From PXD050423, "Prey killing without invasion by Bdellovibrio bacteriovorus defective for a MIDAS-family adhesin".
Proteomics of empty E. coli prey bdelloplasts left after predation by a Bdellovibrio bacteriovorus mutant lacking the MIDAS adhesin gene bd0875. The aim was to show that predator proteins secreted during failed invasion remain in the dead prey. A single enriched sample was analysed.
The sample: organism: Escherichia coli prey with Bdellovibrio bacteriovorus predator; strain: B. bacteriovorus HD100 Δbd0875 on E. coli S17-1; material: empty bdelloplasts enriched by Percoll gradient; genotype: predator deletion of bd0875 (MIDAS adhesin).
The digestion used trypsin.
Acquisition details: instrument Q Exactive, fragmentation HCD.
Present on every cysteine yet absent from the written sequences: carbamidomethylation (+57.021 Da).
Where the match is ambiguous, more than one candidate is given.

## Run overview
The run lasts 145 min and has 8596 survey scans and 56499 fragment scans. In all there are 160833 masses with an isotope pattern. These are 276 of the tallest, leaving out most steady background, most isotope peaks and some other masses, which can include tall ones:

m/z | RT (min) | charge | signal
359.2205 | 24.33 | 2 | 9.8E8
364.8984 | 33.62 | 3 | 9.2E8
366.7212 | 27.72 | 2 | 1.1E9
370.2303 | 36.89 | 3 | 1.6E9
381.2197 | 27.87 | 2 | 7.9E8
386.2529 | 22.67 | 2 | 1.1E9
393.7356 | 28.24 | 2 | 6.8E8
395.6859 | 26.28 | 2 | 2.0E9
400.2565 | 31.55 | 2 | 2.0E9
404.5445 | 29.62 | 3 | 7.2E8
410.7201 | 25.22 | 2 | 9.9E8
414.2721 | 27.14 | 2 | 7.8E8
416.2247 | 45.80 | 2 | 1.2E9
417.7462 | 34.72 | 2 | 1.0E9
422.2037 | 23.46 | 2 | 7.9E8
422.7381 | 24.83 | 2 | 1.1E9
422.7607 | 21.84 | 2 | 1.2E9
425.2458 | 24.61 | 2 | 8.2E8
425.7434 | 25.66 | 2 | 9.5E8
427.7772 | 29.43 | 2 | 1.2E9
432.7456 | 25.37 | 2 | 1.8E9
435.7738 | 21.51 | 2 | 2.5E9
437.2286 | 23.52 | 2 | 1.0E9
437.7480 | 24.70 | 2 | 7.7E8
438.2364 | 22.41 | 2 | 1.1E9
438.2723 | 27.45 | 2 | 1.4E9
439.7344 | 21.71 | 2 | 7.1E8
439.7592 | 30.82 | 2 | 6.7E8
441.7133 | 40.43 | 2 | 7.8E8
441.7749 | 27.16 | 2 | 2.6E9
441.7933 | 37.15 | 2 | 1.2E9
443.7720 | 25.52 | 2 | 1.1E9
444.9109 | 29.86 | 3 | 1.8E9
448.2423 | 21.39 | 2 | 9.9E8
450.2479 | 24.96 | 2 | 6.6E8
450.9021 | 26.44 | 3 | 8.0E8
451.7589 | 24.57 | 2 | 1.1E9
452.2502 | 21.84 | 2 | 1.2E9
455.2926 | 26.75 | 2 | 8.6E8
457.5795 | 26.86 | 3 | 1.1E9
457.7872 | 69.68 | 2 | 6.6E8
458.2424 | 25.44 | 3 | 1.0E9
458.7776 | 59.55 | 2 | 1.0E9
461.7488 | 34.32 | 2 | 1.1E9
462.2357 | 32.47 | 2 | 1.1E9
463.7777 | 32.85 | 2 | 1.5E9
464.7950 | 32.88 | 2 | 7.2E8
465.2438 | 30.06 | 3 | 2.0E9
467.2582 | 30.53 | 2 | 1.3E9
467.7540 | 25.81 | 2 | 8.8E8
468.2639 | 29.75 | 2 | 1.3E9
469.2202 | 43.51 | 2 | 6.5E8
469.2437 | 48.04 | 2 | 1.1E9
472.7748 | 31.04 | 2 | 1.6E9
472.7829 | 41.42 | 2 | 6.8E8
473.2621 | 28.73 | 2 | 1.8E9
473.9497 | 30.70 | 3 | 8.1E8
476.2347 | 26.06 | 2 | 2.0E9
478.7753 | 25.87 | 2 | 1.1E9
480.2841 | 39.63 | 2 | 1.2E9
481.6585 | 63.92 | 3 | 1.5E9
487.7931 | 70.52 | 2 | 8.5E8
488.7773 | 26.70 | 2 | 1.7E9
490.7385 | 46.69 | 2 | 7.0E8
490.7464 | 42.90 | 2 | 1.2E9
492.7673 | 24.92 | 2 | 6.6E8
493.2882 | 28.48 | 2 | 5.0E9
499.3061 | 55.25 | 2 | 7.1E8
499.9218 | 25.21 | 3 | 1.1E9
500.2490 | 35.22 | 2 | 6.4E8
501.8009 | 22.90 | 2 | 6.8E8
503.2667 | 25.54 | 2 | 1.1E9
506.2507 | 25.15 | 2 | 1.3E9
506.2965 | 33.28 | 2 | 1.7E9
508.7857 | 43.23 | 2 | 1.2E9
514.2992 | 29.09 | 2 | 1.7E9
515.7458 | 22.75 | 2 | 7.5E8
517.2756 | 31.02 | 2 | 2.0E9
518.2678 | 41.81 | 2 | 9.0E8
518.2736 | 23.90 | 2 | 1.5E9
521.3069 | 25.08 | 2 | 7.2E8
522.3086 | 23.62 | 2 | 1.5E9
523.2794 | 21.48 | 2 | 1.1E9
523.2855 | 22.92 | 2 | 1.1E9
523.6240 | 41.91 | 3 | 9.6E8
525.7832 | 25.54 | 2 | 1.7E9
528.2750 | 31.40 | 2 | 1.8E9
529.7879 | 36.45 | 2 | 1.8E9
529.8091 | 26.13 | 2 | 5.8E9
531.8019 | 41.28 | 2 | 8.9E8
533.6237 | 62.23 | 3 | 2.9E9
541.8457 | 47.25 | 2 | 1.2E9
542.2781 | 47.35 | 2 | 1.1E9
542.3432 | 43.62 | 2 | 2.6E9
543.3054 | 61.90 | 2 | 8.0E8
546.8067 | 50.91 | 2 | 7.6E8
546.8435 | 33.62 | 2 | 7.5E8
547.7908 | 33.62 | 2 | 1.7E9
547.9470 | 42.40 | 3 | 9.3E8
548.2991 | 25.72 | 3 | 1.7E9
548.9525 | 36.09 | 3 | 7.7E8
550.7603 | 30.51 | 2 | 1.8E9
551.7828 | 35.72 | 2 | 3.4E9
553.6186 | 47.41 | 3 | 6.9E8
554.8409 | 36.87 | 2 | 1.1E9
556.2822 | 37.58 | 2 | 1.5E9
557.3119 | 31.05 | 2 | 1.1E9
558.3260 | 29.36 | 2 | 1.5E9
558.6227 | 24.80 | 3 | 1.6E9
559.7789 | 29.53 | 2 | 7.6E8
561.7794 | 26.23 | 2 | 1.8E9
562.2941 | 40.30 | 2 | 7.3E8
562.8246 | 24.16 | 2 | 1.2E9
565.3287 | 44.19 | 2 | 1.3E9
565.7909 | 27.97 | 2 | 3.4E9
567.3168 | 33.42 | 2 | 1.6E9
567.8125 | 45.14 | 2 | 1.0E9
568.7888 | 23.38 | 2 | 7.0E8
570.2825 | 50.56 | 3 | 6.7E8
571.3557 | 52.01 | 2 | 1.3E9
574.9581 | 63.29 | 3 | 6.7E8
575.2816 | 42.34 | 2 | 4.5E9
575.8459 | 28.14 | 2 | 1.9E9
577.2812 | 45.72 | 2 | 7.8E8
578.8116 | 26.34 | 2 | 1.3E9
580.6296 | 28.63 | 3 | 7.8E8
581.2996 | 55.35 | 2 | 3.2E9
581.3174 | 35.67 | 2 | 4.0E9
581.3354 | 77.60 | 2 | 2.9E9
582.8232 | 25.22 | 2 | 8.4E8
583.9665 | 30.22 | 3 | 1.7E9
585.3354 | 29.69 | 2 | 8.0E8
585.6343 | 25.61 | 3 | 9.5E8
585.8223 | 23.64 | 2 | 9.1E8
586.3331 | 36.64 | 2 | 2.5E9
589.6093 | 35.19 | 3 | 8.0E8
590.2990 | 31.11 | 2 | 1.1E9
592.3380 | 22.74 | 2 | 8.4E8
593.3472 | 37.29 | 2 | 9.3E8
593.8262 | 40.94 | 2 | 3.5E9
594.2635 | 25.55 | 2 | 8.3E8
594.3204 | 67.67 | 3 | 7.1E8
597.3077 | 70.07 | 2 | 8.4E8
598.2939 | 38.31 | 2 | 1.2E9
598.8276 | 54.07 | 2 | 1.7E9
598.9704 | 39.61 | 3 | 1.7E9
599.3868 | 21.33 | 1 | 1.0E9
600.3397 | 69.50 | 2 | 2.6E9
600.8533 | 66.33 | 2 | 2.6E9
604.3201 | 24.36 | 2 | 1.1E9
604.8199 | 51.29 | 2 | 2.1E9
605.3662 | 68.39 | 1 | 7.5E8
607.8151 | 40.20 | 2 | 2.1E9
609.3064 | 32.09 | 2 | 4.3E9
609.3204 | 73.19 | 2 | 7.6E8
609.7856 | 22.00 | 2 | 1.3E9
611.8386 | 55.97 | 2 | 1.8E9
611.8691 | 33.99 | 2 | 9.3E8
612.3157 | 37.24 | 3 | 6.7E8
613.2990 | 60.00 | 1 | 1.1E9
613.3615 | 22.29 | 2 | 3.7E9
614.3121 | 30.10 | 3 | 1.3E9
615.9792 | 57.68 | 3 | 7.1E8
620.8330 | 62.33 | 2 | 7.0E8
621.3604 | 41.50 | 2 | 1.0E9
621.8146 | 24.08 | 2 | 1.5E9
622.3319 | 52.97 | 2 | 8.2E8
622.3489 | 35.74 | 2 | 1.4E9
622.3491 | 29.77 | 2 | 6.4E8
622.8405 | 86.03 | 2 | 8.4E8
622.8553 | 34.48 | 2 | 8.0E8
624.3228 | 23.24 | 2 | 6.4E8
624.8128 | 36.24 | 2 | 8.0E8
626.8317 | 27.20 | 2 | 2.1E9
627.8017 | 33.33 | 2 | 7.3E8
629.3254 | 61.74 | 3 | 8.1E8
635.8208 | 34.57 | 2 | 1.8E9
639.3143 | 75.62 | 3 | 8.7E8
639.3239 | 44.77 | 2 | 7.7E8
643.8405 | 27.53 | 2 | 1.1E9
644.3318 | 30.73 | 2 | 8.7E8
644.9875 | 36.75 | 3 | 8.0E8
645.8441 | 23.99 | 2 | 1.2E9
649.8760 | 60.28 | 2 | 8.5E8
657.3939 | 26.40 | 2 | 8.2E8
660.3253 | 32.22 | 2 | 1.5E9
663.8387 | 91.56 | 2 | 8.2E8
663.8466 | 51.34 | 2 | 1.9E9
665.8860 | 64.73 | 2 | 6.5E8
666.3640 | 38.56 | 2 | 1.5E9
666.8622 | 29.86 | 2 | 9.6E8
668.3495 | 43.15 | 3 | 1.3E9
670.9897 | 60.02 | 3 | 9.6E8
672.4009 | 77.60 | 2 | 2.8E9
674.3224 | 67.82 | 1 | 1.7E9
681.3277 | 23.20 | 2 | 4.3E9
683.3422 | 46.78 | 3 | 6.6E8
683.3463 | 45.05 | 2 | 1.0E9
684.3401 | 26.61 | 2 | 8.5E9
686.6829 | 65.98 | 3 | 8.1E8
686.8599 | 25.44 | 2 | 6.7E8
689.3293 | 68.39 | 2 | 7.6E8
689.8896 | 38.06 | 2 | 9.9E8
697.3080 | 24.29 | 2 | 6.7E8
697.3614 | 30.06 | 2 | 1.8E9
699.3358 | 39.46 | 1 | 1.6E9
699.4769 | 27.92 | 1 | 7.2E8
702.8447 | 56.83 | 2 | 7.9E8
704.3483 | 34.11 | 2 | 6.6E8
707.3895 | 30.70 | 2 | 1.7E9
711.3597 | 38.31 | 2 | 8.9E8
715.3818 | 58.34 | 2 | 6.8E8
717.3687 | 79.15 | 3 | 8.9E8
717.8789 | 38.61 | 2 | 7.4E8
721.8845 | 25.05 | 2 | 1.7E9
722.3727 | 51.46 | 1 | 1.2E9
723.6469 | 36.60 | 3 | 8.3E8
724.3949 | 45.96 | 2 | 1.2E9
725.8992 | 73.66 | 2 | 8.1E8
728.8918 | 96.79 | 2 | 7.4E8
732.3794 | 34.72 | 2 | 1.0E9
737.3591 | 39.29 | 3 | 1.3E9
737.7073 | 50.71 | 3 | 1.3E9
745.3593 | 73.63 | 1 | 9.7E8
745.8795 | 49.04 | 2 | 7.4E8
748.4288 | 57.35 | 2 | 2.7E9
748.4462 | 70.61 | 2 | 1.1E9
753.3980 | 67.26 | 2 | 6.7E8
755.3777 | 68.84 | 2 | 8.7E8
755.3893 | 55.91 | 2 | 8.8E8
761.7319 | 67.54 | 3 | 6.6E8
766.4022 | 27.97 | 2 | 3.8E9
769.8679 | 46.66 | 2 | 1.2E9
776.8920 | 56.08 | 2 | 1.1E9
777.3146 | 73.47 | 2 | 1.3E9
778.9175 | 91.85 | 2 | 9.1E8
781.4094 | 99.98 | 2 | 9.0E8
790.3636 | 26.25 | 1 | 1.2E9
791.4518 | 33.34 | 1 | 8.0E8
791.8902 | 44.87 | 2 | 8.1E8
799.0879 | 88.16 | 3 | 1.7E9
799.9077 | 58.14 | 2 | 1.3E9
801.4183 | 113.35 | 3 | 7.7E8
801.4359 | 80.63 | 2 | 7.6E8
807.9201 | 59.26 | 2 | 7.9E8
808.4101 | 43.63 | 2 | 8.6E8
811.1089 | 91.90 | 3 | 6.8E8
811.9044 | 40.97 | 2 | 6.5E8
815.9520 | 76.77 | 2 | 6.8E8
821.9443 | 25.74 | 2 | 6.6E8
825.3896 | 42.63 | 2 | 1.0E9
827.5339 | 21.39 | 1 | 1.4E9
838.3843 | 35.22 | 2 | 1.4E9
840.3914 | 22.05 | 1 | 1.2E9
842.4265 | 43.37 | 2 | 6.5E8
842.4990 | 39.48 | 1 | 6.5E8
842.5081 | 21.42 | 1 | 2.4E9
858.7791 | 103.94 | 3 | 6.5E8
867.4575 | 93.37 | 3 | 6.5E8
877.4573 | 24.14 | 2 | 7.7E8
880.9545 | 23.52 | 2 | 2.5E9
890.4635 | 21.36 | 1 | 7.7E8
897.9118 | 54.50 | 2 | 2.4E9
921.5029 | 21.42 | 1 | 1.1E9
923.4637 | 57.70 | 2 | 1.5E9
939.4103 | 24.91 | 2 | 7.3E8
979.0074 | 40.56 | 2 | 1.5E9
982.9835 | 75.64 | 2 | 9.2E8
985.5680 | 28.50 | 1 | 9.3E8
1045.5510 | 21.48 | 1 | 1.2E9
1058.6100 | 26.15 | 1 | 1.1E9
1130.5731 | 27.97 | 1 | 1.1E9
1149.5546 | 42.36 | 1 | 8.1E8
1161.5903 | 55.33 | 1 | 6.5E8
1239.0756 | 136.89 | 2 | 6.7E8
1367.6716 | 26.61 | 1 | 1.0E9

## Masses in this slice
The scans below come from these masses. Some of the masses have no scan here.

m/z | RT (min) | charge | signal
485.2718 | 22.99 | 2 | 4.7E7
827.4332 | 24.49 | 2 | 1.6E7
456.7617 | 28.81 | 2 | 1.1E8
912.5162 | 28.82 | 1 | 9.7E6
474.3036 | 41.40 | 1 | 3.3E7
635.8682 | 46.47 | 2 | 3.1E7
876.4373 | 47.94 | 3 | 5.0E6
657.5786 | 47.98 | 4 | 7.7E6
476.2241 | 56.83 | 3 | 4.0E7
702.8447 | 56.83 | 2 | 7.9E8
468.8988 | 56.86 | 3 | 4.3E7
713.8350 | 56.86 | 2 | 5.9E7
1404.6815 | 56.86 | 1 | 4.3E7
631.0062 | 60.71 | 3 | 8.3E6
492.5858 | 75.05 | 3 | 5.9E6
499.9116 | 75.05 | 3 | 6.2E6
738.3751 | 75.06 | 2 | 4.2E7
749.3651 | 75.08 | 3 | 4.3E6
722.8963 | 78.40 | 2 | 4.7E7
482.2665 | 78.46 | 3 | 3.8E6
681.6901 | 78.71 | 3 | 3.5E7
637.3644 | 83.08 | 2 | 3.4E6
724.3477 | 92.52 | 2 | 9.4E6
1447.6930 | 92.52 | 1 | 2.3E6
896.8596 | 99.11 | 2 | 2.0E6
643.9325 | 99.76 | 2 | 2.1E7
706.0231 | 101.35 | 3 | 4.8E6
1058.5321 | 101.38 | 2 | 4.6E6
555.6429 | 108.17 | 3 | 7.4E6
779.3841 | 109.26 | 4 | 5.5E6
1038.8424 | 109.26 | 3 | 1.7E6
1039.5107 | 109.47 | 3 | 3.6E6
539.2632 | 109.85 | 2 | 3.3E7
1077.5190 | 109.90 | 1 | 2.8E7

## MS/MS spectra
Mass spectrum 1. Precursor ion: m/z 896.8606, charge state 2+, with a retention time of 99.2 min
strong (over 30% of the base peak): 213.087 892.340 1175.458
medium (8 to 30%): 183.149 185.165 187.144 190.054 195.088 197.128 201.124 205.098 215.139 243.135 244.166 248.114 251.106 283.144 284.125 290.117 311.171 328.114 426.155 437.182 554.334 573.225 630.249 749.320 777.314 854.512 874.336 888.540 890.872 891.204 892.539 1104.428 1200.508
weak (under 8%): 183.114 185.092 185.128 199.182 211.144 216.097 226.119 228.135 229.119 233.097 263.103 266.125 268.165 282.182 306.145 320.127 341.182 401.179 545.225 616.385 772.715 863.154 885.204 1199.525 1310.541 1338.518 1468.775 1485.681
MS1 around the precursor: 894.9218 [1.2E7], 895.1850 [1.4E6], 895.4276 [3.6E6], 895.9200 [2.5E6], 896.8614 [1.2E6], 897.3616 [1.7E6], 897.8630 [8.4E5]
Peak assignments:
y2 251.106
b2 195.088
b3 266.125
b4 426.155
b5 573.225
b6 630.249
b7 777.314
b8 892.340
b10 1104.428
b11 1175.458
b12 1338.518
y2-H2O 233.097
y3-H2O 290.117
y4-H2O 437.182
b3-H2O 248.114
b8-H2O 874.336
a7 749.320
int(DP-CO) 185.092
int(FG) 205.098
int(DP) 213.087
int(FD) 263.103
int(PDA) 284.125
int(FGT) 306.145
int(DPD) 328.114
Proposed sequence: HGACFGFDPDAYFGTM (99%)

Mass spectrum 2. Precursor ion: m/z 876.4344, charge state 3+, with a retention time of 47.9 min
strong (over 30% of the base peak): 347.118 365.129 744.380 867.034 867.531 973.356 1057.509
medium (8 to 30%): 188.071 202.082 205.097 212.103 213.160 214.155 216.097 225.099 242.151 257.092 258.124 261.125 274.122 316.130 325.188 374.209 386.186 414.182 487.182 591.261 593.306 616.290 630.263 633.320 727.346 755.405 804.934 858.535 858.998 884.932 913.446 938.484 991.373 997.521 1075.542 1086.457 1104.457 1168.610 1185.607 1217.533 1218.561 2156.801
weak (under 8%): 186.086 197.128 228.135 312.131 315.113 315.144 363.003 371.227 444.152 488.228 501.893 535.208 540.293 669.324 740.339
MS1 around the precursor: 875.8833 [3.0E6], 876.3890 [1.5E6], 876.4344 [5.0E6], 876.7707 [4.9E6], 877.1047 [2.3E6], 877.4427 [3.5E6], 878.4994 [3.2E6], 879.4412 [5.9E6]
Peak assignments:
y1 205.097
y2 365.129
b4 488.228
b6 616.290
b7 744.380
b10 1057.509
b11 1185.607
b11^2 593.306
b14^2 755.405
b15^2 804.934
b16^2 884.932
b17^2 913.446
b20^2 1075.542
y2-H2O 347.118
b7-NH3 727.346
b12-NH3^2 633.320
int(CGP) 315.113
int(PNL) 325.188
int(VCGP) 414.182
Proposed sequence: RMEAAGKPTDKPNLVCGPVQICW (99%)

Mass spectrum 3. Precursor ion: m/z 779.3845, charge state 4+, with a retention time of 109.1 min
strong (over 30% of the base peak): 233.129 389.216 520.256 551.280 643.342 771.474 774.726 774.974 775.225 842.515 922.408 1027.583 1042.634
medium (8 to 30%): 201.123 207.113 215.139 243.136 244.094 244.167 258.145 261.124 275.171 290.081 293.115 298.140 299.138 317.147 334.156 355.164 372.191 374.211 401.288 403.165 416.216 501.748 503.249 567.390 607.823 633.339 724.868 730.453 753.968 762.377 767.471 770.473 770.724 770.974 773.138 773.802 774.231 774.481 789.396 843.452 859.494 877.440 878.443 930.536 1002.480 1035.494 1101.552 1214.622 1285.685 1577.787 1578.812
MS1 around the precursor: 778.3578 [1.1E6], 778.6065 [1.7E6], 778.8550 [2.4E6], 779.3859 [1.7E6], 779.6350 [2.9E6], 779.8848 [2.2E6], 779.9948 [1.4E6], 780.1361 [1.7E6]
Peak assignments:
y2 275.171
y3 389.216
y4 520.256
y5 633.339
y6 762.377
y7 922.408
y8 1035.494
b8 1002.480
b8^2 501.748
b9 1101.552
b9^2 551.280
b10 1214.622
b10^2 607.823
b11 1285.685
b11^2 643.342
b12^2 724.868
b13 1577.787
b13^2 789.396
y2-NH3 258.145
y3-NH3 372.191
int(ELC) 403.165
int(EPYL) 503.249
Proposed sequence: KLSHTCFQVLAYEPYLELCEIMNQK (99%)

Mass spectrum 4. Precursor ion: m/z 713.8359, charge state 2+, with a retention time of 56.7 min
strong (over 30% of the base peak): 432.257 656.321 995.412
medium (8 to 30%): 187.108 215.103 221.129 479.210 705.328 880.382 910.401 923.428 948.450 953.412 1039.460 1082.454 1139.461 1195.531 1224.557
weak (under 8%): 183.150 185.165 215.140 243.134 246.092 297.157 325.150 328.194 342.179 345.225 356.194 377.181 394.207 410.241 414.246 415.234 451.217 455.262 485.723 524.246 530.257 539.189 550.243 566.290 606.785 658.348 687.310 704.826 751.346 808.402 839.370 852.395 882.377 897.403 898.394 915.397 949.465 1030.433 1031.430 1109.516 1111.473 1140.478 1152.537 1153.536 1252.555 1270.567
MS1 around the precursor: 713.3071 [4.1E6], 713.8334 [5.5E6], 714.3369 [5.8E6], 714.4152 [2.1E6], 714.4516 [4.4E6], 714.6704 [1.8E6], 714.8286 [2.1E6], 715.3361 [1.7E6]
Peak assignments:
y3 345.225
y4 432.257
y9 948.450
y11^2 606.785
y12^2 656.321
b2 215.103
b4 479.210
b5 550.243
b8 880.382
b9 995.412
b10 1082.454
b11 1139.461
b12 1252.555
y3-NH3 328.194
y4-H2O 414.246
y4-NH3 415.234
y5-NH3 530.257
y11-NH3 1195.531
a2 187.108
a4 451.217
a8 852.395
a11 1111.473
a12 1224.557
p-H2O^2 704.826
p-NH3^2 705.328
Proposed sequence: DVLEAMQADSGIR with a sodium ion in place of a proton (+21.982 Da) (unlocalised) (90%)

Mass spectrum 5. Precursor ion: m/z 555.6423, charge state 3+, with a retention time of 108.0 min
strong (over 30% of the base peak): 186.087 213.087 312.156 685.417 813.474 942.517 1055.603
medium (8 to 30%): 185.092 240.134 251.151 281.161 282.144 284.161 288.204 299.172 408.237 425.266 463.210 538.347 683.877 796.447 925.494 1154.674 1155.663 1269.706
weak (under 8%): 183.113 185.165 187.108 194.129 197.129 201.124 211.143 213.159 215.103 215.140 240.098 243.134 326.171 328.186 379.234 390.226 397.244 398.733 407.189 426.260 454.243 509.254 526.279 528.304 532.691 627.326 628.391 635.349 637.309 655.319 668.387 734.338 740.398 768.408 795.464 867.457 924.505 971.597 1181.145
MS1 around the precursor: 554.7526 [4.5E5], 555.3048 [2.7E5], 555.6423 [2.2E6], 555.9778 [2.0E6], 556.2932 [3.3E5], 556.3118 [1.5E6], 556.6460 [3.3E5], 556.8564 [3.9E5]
Peak assignments:
y2 288.204
y3 425.266
y4 538.347
y5 685.417
y6 813.474
y7 942.517
y8 1055.603
y8^2 528.304
y9 1154.674
y10 1269.706
y10^2 635.349
y11^2 683.877
b2 186.087
b3 299.172
y3-NH3 408.237
y5-NH3 668.387
y6-NH3 796.447
y7-H2O 924.505
y7-NH3 925.494
b3-H2O 281.161
b3-NH3 282.144
int(PD-CO) 185.092
int(VL-CO) 185.165
int(DV-CO) 187.108
int(LP) 211.143
int(PD) 213.087
int(VL) 213.159
int(DV) 215.103
int(LE-CO) 215.140
int(LE) 243.134
int(IH) 251.151
int(PDV) 312.156
int(LPD) 326.171
int(DVL) 328.186
int(QFIH) 526.279
Proposed sequence: NALPDVLEQFIHLR (99%)

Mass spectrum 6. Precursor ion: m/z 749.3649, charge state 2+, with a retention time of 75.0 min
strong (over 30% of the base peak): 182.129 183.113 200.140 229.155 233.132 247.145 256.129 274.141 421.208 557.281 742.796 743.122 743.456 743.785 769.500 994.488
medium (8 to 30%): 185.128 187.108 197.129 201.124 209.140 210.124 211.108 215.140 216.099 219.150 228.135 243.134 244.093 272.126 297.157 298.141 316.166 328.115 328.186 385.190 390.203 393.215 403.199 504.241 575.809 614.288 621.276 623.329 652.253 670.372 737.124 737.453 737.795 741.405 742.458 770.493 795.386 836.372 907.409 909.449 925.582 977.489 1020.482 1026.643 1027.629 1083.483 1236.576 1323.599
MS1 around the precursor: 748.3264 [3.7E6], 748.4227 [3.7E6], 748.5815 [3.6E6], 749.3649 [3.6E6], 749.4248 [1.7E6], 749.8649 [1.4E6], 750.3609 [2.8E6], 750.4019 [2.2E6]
Peak assignments: no assignments
Proposed sequence: none found

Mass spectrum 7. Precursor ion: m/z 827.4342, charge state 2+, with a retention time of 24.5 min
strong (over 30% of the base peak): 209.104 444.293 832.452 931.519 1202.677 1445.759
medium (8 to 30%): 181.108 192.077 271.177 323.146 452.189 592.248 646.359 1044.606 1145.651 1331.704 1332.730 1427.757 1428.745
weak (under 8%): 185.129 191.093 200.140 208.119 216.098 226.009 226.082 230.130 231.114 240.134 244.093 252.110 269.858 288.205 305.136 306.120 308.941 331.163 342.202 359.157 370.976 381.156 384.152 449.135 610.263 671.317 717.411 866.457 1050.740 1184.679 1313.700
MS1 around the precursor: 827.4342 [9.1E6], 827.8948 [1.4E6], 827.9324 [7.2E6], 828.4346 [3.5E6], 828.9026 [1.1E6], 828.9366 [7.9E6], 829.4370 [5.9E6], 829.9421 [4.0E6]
Peak assignments:
y2 288.205
y4 444.293
y8 832.452
y9 931.519
y10 1044.606
y11 1145.651
y12 1202.677
y14 1445.759
b2 209.104
b3 323.146
b4 452.189
b6 610.263
y2-NH3 271.177
y13-H2O 1313.700
y14-H2O 1427.757
y14-NH3 1428.745
b2-H2O 191.093
b3-H2O 305.136
b3-NH3 306.120
b6-H2O 592.248
a2 181.108
int(NE-CO) 216.098
int(NE-H2O) 226.082
int(NE) 244.093
int(HN) 252.110
int(VSDG) 359.157
Proposed sequence: AHNEGTIVSVSDGVIR (99%)

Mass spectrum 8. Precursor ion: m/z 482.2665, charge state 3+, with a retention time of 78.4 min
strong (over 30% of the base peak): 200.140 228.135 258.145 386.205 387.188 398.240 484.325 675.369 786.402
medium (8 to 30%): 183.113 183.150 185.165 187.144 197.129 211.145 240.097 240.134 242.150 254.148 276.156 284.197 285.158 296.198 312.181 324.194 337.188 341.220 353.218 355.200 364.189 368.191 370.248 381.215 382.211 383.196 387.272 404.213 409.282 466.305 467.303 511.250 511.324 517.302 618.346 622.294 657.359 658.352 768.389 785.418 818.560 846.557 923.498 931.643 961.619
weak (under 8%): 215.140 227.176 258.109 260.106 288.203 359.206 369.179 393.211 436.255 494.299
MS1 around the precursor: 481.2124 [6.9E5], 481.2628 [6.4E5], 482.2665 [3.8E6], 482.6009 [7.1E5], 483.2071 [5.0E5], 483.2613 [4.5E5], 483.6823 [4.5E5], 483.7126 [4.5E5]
Peak assignments:
y2 276.156
y3 404.213
y4 517.302
y5 618.346
y6 675.369
b2 228.135
b3 341.220
b4 398.240
b5 511.324
y2-H2O 258.145
y3-H2O 386.205
y3-NH3 387.188
y6-H2O 657.359
y7-H2O 785.418
y7-NH3 786.402
y7-H2O^2 393.211
b3-NH3 324.194
b4-NH3 381.215
b5-NH3 494.299
a2 200.140
a4 370.248
int(TL-CO) 187.144
int(TL-H2O) 197.129
int(TL) 215.140
int(LL) 227.176
int(QE-H2O) 240.097
int(LQ) 242.150
int(QE) 258.109
int(MQ) 260.106
int(LLG) 284.197
Proposed sequence: NLLGLMQGTLQEK (99%)

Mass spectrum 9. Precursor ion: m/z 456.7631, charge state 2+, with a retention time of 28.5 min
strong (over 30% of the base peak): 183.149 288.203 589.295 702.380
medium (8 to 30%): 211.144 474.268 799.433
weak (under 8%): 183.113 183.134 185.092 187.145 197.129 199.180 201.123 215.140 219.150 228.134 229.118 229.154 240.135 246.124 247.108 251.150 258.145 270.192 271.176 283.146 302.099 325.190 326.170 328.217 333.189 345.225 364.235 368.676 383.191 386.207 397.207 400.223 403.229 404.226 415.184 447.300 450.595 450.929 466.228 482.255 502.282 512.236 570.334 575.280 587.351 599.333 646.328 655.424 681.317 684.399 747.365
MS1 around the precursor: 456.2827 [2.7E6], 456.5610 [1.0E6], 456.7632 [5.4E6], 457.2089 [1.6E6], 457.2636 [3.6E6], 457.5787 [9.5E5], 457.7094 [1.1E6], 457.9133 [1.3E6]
Peak assignments:
y2 288.203
y3 403.229
y4 474.268
y5 589.295
y6 702.380
y7 799.433
y7^2 400.223
b2 211.144
y2-H2O 270.192
y2-NH3 271.176
y3-NH3 386.207
a2 183.149
int(LD-CO) 201.123
int(LD) 229.118
int(DAD) 302.099
int(PLD) 326.170
int(PLDA) 397.207
int(LDAD) 415.184
int(PLDAD) 512.236
Proposed sequence: IPLDADLR (99%)

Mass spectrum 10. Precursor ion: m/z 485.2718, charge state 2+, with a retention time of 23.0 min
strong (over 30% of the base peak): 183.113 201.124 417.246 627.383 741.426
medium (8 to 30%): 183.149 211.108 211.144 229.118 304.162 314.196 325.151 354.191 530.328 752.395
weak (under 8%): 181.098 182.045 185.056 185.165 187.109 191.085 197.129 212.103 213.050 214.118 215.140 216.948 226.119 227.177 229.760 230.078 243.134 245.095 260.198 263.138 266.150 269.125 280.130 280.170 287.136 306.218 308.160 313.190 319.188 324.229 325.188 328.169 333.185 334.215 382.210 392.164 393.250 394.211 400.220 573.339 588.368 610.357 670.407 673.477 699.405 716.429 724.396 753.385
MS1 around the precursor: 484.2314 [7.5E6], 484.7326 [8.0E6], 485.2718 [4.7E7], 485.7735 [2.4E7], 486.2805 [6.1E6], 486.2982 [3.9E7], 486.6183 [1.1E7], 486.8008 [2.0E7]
Peak assignments:
y2 304.162
y3 417.246
y4 530.328
y5 627.383
y5^2 314.196
y6 741.426
b2 229.118
y2-NH3 287.136
y3-NH3 400.220
y5-NH3 610.357
y6-NH3 724.396
b2-H2O 211.108
b3-H2O 325.151
a2 201.124
int(PI-CO) 183.149
int(PI) 211.144
int(NP) 212.103
int(VN) 214.118
int(LE-CO) 215.140
int(IL) 227.177
int(LE) 243.134
int(PIL) 324.229
int(NPI) 325.188
Proposed sequence: EVNPILER (99%)

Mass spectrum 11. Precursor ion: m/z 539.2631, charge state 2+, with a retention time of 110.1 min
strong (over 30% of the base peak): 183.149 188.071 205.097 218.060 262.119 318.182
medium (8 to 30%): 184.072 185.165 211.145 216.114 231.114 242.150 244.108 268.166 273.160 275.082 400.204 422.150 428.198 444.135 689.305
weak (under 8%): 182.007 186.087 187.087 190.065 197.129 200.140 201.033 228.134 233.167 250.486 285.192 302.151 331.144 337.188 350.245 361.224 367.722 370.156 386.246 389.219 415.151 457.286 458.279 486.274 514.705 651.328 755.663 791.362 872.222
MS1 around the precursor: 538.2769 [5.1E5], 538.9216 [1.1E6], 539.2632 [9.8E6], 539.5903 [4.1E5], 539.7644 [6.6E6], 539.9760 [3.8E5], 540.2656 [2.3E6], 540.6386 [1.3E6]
Peak assignments:
y2 262.119
y3 422.150
y6 689.305
b2 205.097
b3 318.182
b4 389.219
b5 486.274
y2-H2O 244.108
b2-H2O 187.087
a4 361.224
a5 458.279
int(GLA) 242.150
int(PLG) 268.166
int(GCG) 275.082
int(LGC) 331.144
int(PLGC) 428.198
Proposed sequence: FGLAPLGCGW (99%)

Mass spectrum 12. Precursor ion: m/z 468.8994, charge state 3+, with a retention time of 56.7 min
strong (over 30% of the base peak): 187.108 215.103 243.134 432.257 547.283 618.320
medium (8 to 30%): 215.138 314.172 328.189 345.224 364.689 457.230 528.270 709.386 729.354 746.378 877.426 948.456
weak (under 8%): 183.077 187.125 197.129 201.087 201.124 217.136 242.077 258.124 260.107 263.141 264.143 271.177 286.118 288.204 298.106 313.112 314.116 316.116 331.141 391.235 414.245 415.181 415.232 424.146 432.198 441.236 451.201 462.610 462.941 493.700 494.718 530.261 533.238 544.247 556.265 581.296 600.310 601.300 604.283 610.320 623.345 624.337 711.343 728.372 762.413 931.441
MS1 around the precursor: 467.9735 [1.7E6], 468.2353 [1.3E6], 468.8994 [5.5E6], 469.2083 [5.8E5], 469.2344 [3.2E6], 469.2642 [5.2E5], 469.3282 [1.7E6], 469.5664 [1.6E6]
Against scan 4, this peptide measures about 21.98 Da lighter. Recurring here: scan 4's b2, y3, y4 and y9. Moved by the same mass: scan 4's b4 to 457.230, b5 to 528.270.
Peak assignments:
y2 288.204
y3 345.224
y4 432.257
y5 547.283
y6 618.320
y7 746.378
y8 877.426
y9 948.456
b2 215.103
b3 328.189
b4 457.230
b5 528.270
y2-NH3 271.177
y4-H2O 414.245
y4-NH3 415.232
y5-NH3 530.261
y6-H2O 600.310
y6-NH3 601.300
y7-H2O 728.372
y7-NH3 729.354
y7-H2O^2 364.689
y9-NH3 931.441
a2 187.108
int(EA-H2O) 183.077
int(EA) 201.087
int(LE-CO) 215.138
int(LE) 243.134
int(MQ) 260.107
int(LEA) 314.172
int(AMQ) 331.141
Proposed sequence: DVLEAMQADSGIR (99%)

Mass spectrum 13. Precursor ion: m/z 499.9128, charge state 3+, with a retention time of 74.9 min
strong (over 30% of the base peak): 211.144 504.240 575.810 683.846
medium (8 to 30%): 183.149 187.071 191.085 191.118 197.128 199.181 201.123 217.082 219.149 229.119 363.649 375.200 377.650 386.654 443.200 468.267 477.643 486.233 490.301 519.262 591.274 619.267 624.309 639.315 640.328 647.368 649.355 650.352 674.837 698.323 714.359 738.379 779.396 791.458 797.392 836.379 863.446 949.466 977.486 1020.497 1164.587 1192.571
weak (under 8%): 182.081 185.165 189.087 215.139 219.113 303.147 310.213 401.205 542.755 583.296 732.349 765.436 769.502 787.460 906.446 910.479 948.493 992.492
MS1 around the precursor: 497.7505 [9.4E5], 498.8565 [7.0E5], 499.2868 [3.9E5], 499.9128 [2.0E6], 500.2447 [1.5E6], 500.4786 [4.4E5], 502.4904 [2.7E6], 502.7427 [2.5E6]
Peak assignments: no assignments
Proposed sequence: unassigned

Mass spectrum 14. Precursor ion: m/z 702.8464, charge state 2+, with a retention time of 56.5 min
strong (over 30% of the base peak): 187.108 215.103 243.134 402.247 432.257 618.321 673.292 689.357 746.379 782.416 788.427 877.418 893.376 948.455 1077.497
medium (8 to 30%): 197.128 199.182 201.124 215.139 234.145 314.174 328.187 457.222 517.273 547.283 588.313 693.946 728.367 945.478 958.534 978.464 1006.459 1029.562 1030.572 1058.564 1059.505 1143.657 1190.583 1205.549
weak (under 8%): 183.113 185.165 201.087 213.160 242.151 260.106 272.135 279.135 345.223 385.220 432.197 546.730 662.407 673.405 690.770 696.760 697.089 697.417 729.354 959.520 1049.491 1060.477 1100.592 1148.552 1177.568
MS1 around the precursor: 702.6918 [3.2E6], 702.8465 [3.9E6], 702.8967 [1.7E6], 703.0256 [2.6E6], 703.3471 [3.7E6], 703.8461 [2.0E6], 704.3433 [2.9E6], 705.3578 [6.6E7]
Same neutral mass as scan 12, in a different charge state and at about the same time. Shared peaks include scan 12's b3, y3, y4, y5, y6, y7, y8 and y9.
Peak assignments:
y3 345.223
y4 432.257
y5 547.283
y6 618.321
y7 746.379
y8 877.418
y9 948.455
y10 1077.497
y11 1190.583
b2 215.103
b3 328.187
y7-H2O 728.367
y7-NH3 729.354
a2 187.108
int(VL-CO) 185.165
int(EA) 201.087
int(VL) 213.160
int(LE-CO) 215.139
int(LE) 243.134
int(MQ) 260.106
int(LEA) 314.174
Proposed sequence: DVLEAMQADSGIR (99%)

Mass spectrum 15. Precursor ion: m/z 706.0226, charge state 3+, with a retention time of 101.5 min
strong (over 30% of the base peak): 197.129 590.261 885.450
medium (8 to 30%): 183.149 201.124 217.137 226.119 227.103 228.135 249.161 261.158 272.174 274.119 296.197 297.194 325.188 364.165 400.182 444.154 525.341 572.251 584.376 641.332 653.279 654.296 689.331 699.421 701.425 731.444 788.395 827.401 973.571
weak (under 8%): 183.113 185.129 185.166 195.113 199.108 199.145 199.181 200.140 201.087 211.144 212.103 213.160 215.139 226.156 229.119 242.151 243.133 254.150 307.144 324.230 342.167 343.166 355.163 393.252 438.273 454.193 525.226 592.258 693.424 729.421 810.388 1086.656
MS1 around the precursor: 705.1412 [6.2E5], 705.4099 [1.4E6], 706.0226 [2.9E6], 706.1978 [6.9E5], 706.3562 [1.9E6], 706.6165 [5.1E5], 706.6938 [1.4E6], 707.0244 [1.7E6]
Peak assignments:
y2 307.144
y3 364.165
y5 590.261
y6 689.331
y7 788.395
y8 885.450
b2 228.135
b4 400.182
b7 641.332
b8 827.401
y5-H2O 572.251
b8-NH3 810.388
a2 200.140
int(VAA) 242.151
int(PVV) 296.197
int(PVVP) 393.252
int(PEGC) 444.154
Proposed sequence: VQGDVAAWFGSLPVVPEGCK (99%)

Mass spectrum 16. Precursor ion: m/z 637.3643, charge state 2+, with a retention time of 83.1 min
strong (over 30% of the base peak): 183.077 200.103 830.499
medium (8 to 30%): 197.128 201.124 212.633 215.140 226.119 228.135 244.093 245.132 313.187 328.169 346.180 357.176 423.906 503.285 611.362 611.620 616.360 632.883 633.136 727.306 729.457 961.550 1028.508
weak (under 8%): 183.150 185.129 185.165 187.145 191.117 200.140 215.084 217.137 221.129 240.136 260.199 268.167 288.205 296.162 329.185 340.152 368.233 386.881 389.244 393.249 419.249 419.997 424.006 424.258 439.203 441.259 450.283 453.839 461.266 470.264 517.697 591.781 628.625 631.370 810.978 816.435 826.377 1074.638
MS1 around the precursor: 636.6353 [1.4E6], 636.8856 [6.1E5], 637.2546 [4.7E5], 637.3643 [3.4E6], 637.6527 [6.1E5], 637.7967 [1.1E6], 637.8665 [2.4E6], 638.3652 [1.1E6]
Peak assignments:
y2 260.199
y3 389.244
y4 503.285
y5 616.360
y6 729.457
y7 830.499
y8 961.550
y9 1074.638
b2 200.103
b3 313.187
b2-NH3 183.077
b3-NH3 296.162
int(TL-CO) 187.145
int(TL-H2O) 197.128
int(LN-CO) 200.140
int(TL) 215.140
int(IM-CO) 217.137
int(LN) 228.135
int(NE) 244.093
int(IM) 245.132
int(IMT-H2O) 328.169
int(IMT) 346.180
int(LLNE) 470.264
Proposed sequence: AQIMTLLNELK (99%)

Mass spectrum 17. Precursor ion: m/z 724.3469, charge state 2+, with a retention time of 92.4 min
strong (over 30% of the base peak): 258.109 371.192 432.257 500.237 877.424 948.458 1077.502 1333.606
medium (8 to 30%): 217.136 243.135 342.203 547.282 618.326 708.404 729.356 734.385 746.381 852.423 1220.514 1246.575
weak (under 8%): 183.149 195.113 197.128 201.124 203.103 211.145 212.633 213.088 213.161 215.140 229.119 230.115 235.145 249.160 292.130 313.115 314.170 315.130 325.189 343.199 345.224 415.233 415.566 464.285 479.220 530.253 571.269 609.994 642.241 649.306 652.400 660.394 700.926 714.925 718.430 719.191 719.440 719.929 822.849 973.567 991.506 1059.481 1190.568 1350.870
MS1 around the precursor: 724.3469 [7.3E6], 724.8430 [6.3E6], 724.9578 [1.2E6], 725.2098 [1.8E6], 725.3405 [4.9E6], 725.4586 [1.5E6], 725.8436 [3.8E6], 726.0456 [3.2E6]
Against scan 14, the neutral mass is about 43.00 Da heavier. The peaks in common include that scan's y3, y4, y5, y6, y7, y8, y9 and y10. Moved by the same mass: scan 14's b2 to 258.109, b3 to 371.192.
Peak assignments:
y3 345.224
y4 432.257
y5 547.282
y6 618.326
y7 746.381
y8 877.424
y9 948.458
y10 1077.502
b2 258.109
b3 371.192
b4 500.237
b5 571.269
y4-NH3 415.233
y5-NH3 530.253
y7-NH3 729.356
y10-H2O 1059.481
a2 230.115
a3 343.199
int(VL) 213.161
int(LE-CO) 215.140
int(LE) 243.135
int(LEA) 314.170
int(QAD) 315.130
int(VLE) 342.203
Proposed sequence: [+43.0058]-DVLEAMQADSGIR (85%) / another sequence or form (15%)

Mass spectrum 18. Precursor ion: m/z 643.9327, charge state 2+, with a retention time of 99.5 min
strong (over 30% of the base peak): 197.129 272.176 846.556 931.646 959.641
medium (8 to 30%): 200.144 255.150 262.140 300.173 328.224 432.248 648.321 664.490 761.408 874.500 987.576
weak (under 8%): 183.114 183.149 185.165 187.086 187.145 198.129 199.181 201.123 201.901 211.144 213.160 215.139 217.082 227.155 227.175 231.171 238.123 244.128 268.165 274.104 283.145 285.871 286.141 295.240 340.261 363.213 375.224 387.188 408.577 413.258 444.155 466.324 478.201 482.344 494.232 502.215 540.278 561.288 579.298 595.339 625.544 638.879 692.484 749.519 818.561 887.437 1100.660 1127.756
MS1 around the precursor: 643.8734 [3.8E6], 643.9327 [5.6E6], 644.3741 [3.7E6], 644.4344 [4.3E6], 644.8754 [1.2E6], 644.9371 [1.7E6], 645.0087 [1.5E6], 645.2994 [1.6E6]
Peak assignments:
y2 231.171
y3 328.224
b2 213.160
b4 482.344
b6 692.484
b8 846.556
b9 959.641
a2 185.165
a6 664.490
a8 818.561
a9 931.646
int(LPG) 268.165
Proposed sequence: IVIRPLPGLPVI (99%)

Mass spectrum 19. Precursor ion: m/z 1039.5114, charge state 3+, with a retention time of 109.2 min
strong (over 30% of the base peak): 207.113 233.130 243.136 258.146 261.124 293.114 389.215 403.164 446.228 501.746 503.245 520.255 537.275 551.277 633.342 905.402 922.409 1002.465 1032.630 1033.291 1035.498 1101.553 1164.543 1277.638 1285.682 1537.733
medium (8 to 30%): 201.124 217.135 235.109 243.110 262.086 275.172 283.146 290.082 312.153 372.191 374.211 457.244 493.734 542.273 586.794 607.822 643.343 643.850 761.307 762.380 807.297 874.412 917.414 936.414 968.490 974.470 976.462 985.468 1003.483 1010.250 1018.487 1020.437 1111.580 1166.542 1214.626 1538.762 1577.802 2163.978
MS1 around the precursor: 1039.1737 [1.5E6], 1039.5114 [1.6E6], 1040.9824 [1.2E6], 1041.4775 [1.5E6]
Peak assignments:
y2 275.172
y3 389.215
y4 520.255
y5 633.342
y6 762.380
y7 922.409
y8 1035.498
y9 1164.543
y10 1277.638
y12 1537.733
b7 874.412
b8 1002.465
b8^2 501.746
b9 1101.553
b9^2 551.277
b10 1214.626
b10^2 607.822
b11 1285.682
b11^2 643.343
b13 1577.802
y2-NH3 258.146
y3-NH3 372.191
y7-NH3 905.402
y8-NH3 1018.487
b8-NH3 985.468
b9-H2O^2 542.273
int(LS) 201.124
int(AY-CO) 207.113
int(PY-CO) 233.130
int(AY) 235.109
int(NQ) 243.110
int(LE) 243.136
int(PY) 261.124
int(TC) 262.086
int(CE) 290.082
int(YE) 293.114
int(PYL) 374.211
int(ELC) 403.164
b11^2 isotope 643.850
Proposed sequence: KLSHTCFQVLAYEPYLELCEIMNQK selected as M+2 (99%)

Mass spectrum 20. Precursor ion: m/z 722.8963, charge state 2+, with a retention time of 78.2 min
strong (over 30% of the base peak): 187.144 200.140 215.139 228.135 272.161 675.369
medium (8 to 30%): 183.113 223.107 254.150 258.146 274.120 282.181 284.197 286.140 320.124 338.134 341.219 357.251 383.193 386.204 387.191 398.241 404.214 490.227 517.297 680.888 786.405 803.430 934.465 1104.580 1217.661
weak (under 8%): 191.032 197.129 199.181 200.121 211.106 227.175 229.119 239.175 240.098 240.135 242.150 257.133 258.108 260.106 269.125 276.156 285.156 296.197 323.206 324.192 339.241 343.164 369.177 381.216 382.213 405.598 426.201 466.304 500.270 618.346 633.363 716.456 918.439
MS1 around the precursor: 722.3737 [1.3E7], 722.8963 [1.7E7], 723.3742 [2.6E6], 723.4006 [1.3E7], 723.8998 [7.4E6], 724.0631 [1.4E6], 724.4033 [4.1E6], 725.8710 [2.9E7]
The same neutral mass as scan 8, in a different charge state and at about the same time. Shared peaks include that scan's b2, b3, b4, y2, y3, y4, y5 and y6.
Peak assignments:
y2 276.156
y3 404.214
y4 517.297
y5 618.346
y6 675.369
y7 803.430
y8 934.465
y10 1104.580
y11 1217.661
b2 228.135
b3 341.219
b4 398.241
y2-H2O 258.146
y3-H2O 386.204
y3-NH3 387.191
y4-NH3 500.270
y7-NH3 786.405
b2-NH3 211.106
b3-H2O 323.206
b3-NH3 324.192
b4-NH3 381.216
a2 200.140
int(TL-CO) 187.144
int(TL-H2O) 197.129
int(LL-CO) 199.181
int(TL) 215.139
int(LL) 227.175
int(QE-H2O) 240.098
int(LQ) 242.150
int(GTL-H2O) 254.150
int(QE) 258.108
int(MQ) 260.106
int(GTL) 272.161
int(LLG) 284.197
Proposed sequence: NLLGLMQGTLQEK (99%)

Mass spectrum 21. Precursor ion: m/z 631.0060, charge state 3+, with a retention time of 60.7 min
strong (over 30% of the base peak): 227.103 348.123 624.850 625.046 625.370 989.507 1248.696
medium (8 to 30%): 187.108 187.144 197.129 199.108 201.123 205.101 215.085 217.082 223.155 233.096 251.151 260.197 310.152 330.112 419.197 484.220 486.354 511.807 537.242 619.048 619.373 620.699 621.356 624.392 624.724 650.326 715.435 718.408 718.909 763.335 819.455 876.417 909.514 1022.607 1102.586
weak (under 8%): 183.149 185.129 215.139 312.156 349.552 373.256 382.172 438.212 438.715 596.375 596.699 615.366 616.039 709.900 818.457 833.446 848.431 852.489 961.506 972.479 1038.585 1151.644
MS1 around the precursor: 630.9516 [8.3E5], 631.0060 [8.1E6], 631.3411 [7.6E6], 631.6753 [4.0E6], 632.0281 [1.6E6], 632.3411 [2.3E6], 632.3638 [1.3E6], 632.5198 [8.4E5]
Peak assignments:
y2 260.197
y3^2 187.144
y6 715.435
y7 852.489
y8 909.514
y9 1022.607
y9^2 511.807
y10 1151.644
y11 1248.696
y11^2 624.850
b2 233.096
b3 348.123
b2-H2O 215.085
b3-H2O 330.112
a2 205.101
int(DVP) 312.156
Proposed sequence: MTDVPVPELGHNDLLIK (99%)

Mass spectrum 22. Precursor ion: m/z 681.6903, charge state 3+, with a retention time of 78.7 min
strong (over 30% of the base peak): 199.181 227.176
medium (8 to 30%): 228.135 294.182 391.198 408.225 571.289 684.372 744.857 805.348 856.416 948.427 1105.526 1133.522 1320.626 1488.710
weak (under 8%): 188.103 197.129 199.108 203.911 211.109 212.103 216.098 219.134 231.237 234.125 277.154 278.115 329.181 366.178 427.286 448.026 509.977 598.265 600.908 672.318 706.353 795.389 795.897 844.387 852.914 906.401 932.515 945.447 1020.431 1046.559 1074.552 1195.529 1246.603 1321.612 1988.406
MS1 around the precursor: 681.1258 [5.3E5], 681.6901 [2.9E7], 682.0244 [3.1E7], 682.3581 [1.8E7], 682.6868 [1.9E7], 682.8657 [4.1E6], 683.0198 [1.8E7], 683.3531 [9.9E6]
Peak assignments: no assignments
Proposed sequence: no reliable match

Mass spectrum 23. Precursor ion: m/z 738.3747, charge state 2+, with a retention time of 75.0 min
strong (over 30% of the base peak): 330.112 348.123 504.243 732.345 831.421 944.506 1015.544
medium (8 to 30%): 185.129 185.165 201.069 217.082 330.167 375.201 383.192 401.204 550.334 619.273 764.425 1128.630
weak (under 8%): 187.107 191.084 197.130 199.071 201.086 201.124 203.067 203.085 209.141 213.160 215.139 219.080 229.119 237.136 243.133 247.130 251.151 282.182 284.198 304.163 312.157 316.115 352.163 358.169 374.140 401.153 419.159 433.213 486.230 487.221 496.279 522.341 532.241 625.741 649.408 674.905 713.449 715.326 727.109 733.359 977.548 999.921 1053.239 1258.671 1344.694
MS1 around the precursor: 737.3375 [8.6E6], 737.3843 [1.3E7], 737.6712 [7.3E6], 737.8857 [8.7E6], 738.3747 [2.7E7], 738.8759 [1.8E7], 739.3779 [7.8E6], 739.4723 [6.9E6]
Peak assignments:
y2 304.163
y3 375.201
y4 504.243
y5 619.273
y6 732.345
y7 831.421
y8 944.506
y9 1015.544
y10 1128.630
y12 1344.694
b2 219.080
b3 348.123
b5 532.241
y3-NH3 358.169
y4-H2O 486.230
y4-NH3 487.221
y6-NH3 715.326
b2-H2O 201.069
b3-H2O 330.112
a2 191.084
int(IA) 185.129
int(IV-CO) 185.165
int(SE-H2O) 199.071
int(EA) 201.086
int(LD-CO) 201.124
int(IV) 213.160
int(EI-CO) 215.139
int(SE) 217.082
int(LD) 229.119
int(EI) 243.133
int(AIV) 284.198
int(SEI-H2O) 312.157
int(DEA) 316.115
int(SEI) 330.167
int(SEIA) 401.204
Proposed sequence: MSEIAIVLDEAER (99%)

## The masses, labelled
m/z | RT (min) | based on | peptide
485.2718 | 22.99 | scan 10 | EVNPILER
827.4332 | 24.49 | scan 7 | AHNEGTIVSVSDGVIR
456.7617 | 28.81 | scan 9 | IPLDADLR
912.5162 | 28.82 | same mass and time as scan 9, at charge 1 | IPLDADLR
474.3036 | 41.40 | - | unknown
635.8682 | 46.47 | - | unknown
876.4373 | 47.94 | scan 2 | RMEAAGKPTDKPNLVCGPVQICW
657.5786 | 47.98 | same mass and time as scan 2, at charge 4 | RMEAAGKPTDKPNLVCGPVQICW
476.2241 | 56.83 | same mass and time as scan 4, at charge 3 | DVLEAMQADSGIR and a sodium ion in place of a proton (+21.982 Da), position not fixed by the fragments
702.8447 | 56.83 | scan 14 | DVLEAMQADSGIR
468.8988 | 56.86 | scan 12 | DVLEAMQADSGIR
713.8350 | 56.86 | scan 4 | DVLEAMQADSGIR and a sodium ion in place of a proton (+21.982 Da), position not fixed by the fragments
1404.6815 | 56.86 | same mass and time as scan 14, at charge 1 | DVLEAMQADSGIR
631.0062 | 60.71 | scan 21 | MTDVPVPELGHNDLLIK
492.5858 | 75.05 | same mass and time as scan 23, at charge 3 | MSEIAIVLDEAER
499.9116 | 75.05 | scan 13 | unknown
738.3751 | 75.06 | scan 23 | MSEIAIVLDEAER
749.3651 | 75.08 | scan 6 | unknown
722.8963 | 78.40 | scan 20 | NLLGLMQGTLQEK
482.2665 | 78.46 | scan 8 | NLLGLMQGTLQEK
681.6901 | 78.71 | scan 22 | unknown
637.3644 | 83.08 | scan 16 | AQIMTLLNELK
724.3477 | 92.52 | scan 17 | [+43.0058]-DVLEAMQADSGIR
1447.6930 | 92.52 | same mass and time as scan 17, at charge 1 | [+43.0058]-DVLEAMQADSGIR
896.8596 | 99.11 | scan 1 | HGACFGFDPDAYFGTM
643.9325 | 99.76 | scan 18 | IVIRPLPGLPVI
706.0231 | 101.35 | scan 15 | VQGDVAAWFGSLPVVPEGCK
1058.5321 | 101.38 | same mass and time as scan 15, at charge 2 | VQGDVAAWFGSLPVVPEGCK
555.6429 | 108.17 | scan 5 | NALPDVLEQFIHLR
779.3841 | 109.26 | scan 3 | KLSHTCFQVLAYEPYLELCEIMNQK
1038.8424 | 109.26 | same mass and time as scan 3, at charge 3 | KLSHTCFQVLAYEPYLELCEIMNQK
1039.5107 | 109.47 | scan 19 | KLSHTCFQVLAYEPYLELCEIMNQK selected as M+2
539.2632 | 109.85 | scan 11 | FGLAPLGCGW
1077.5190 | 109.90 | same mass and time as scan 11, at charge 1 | FGLAPLGCGW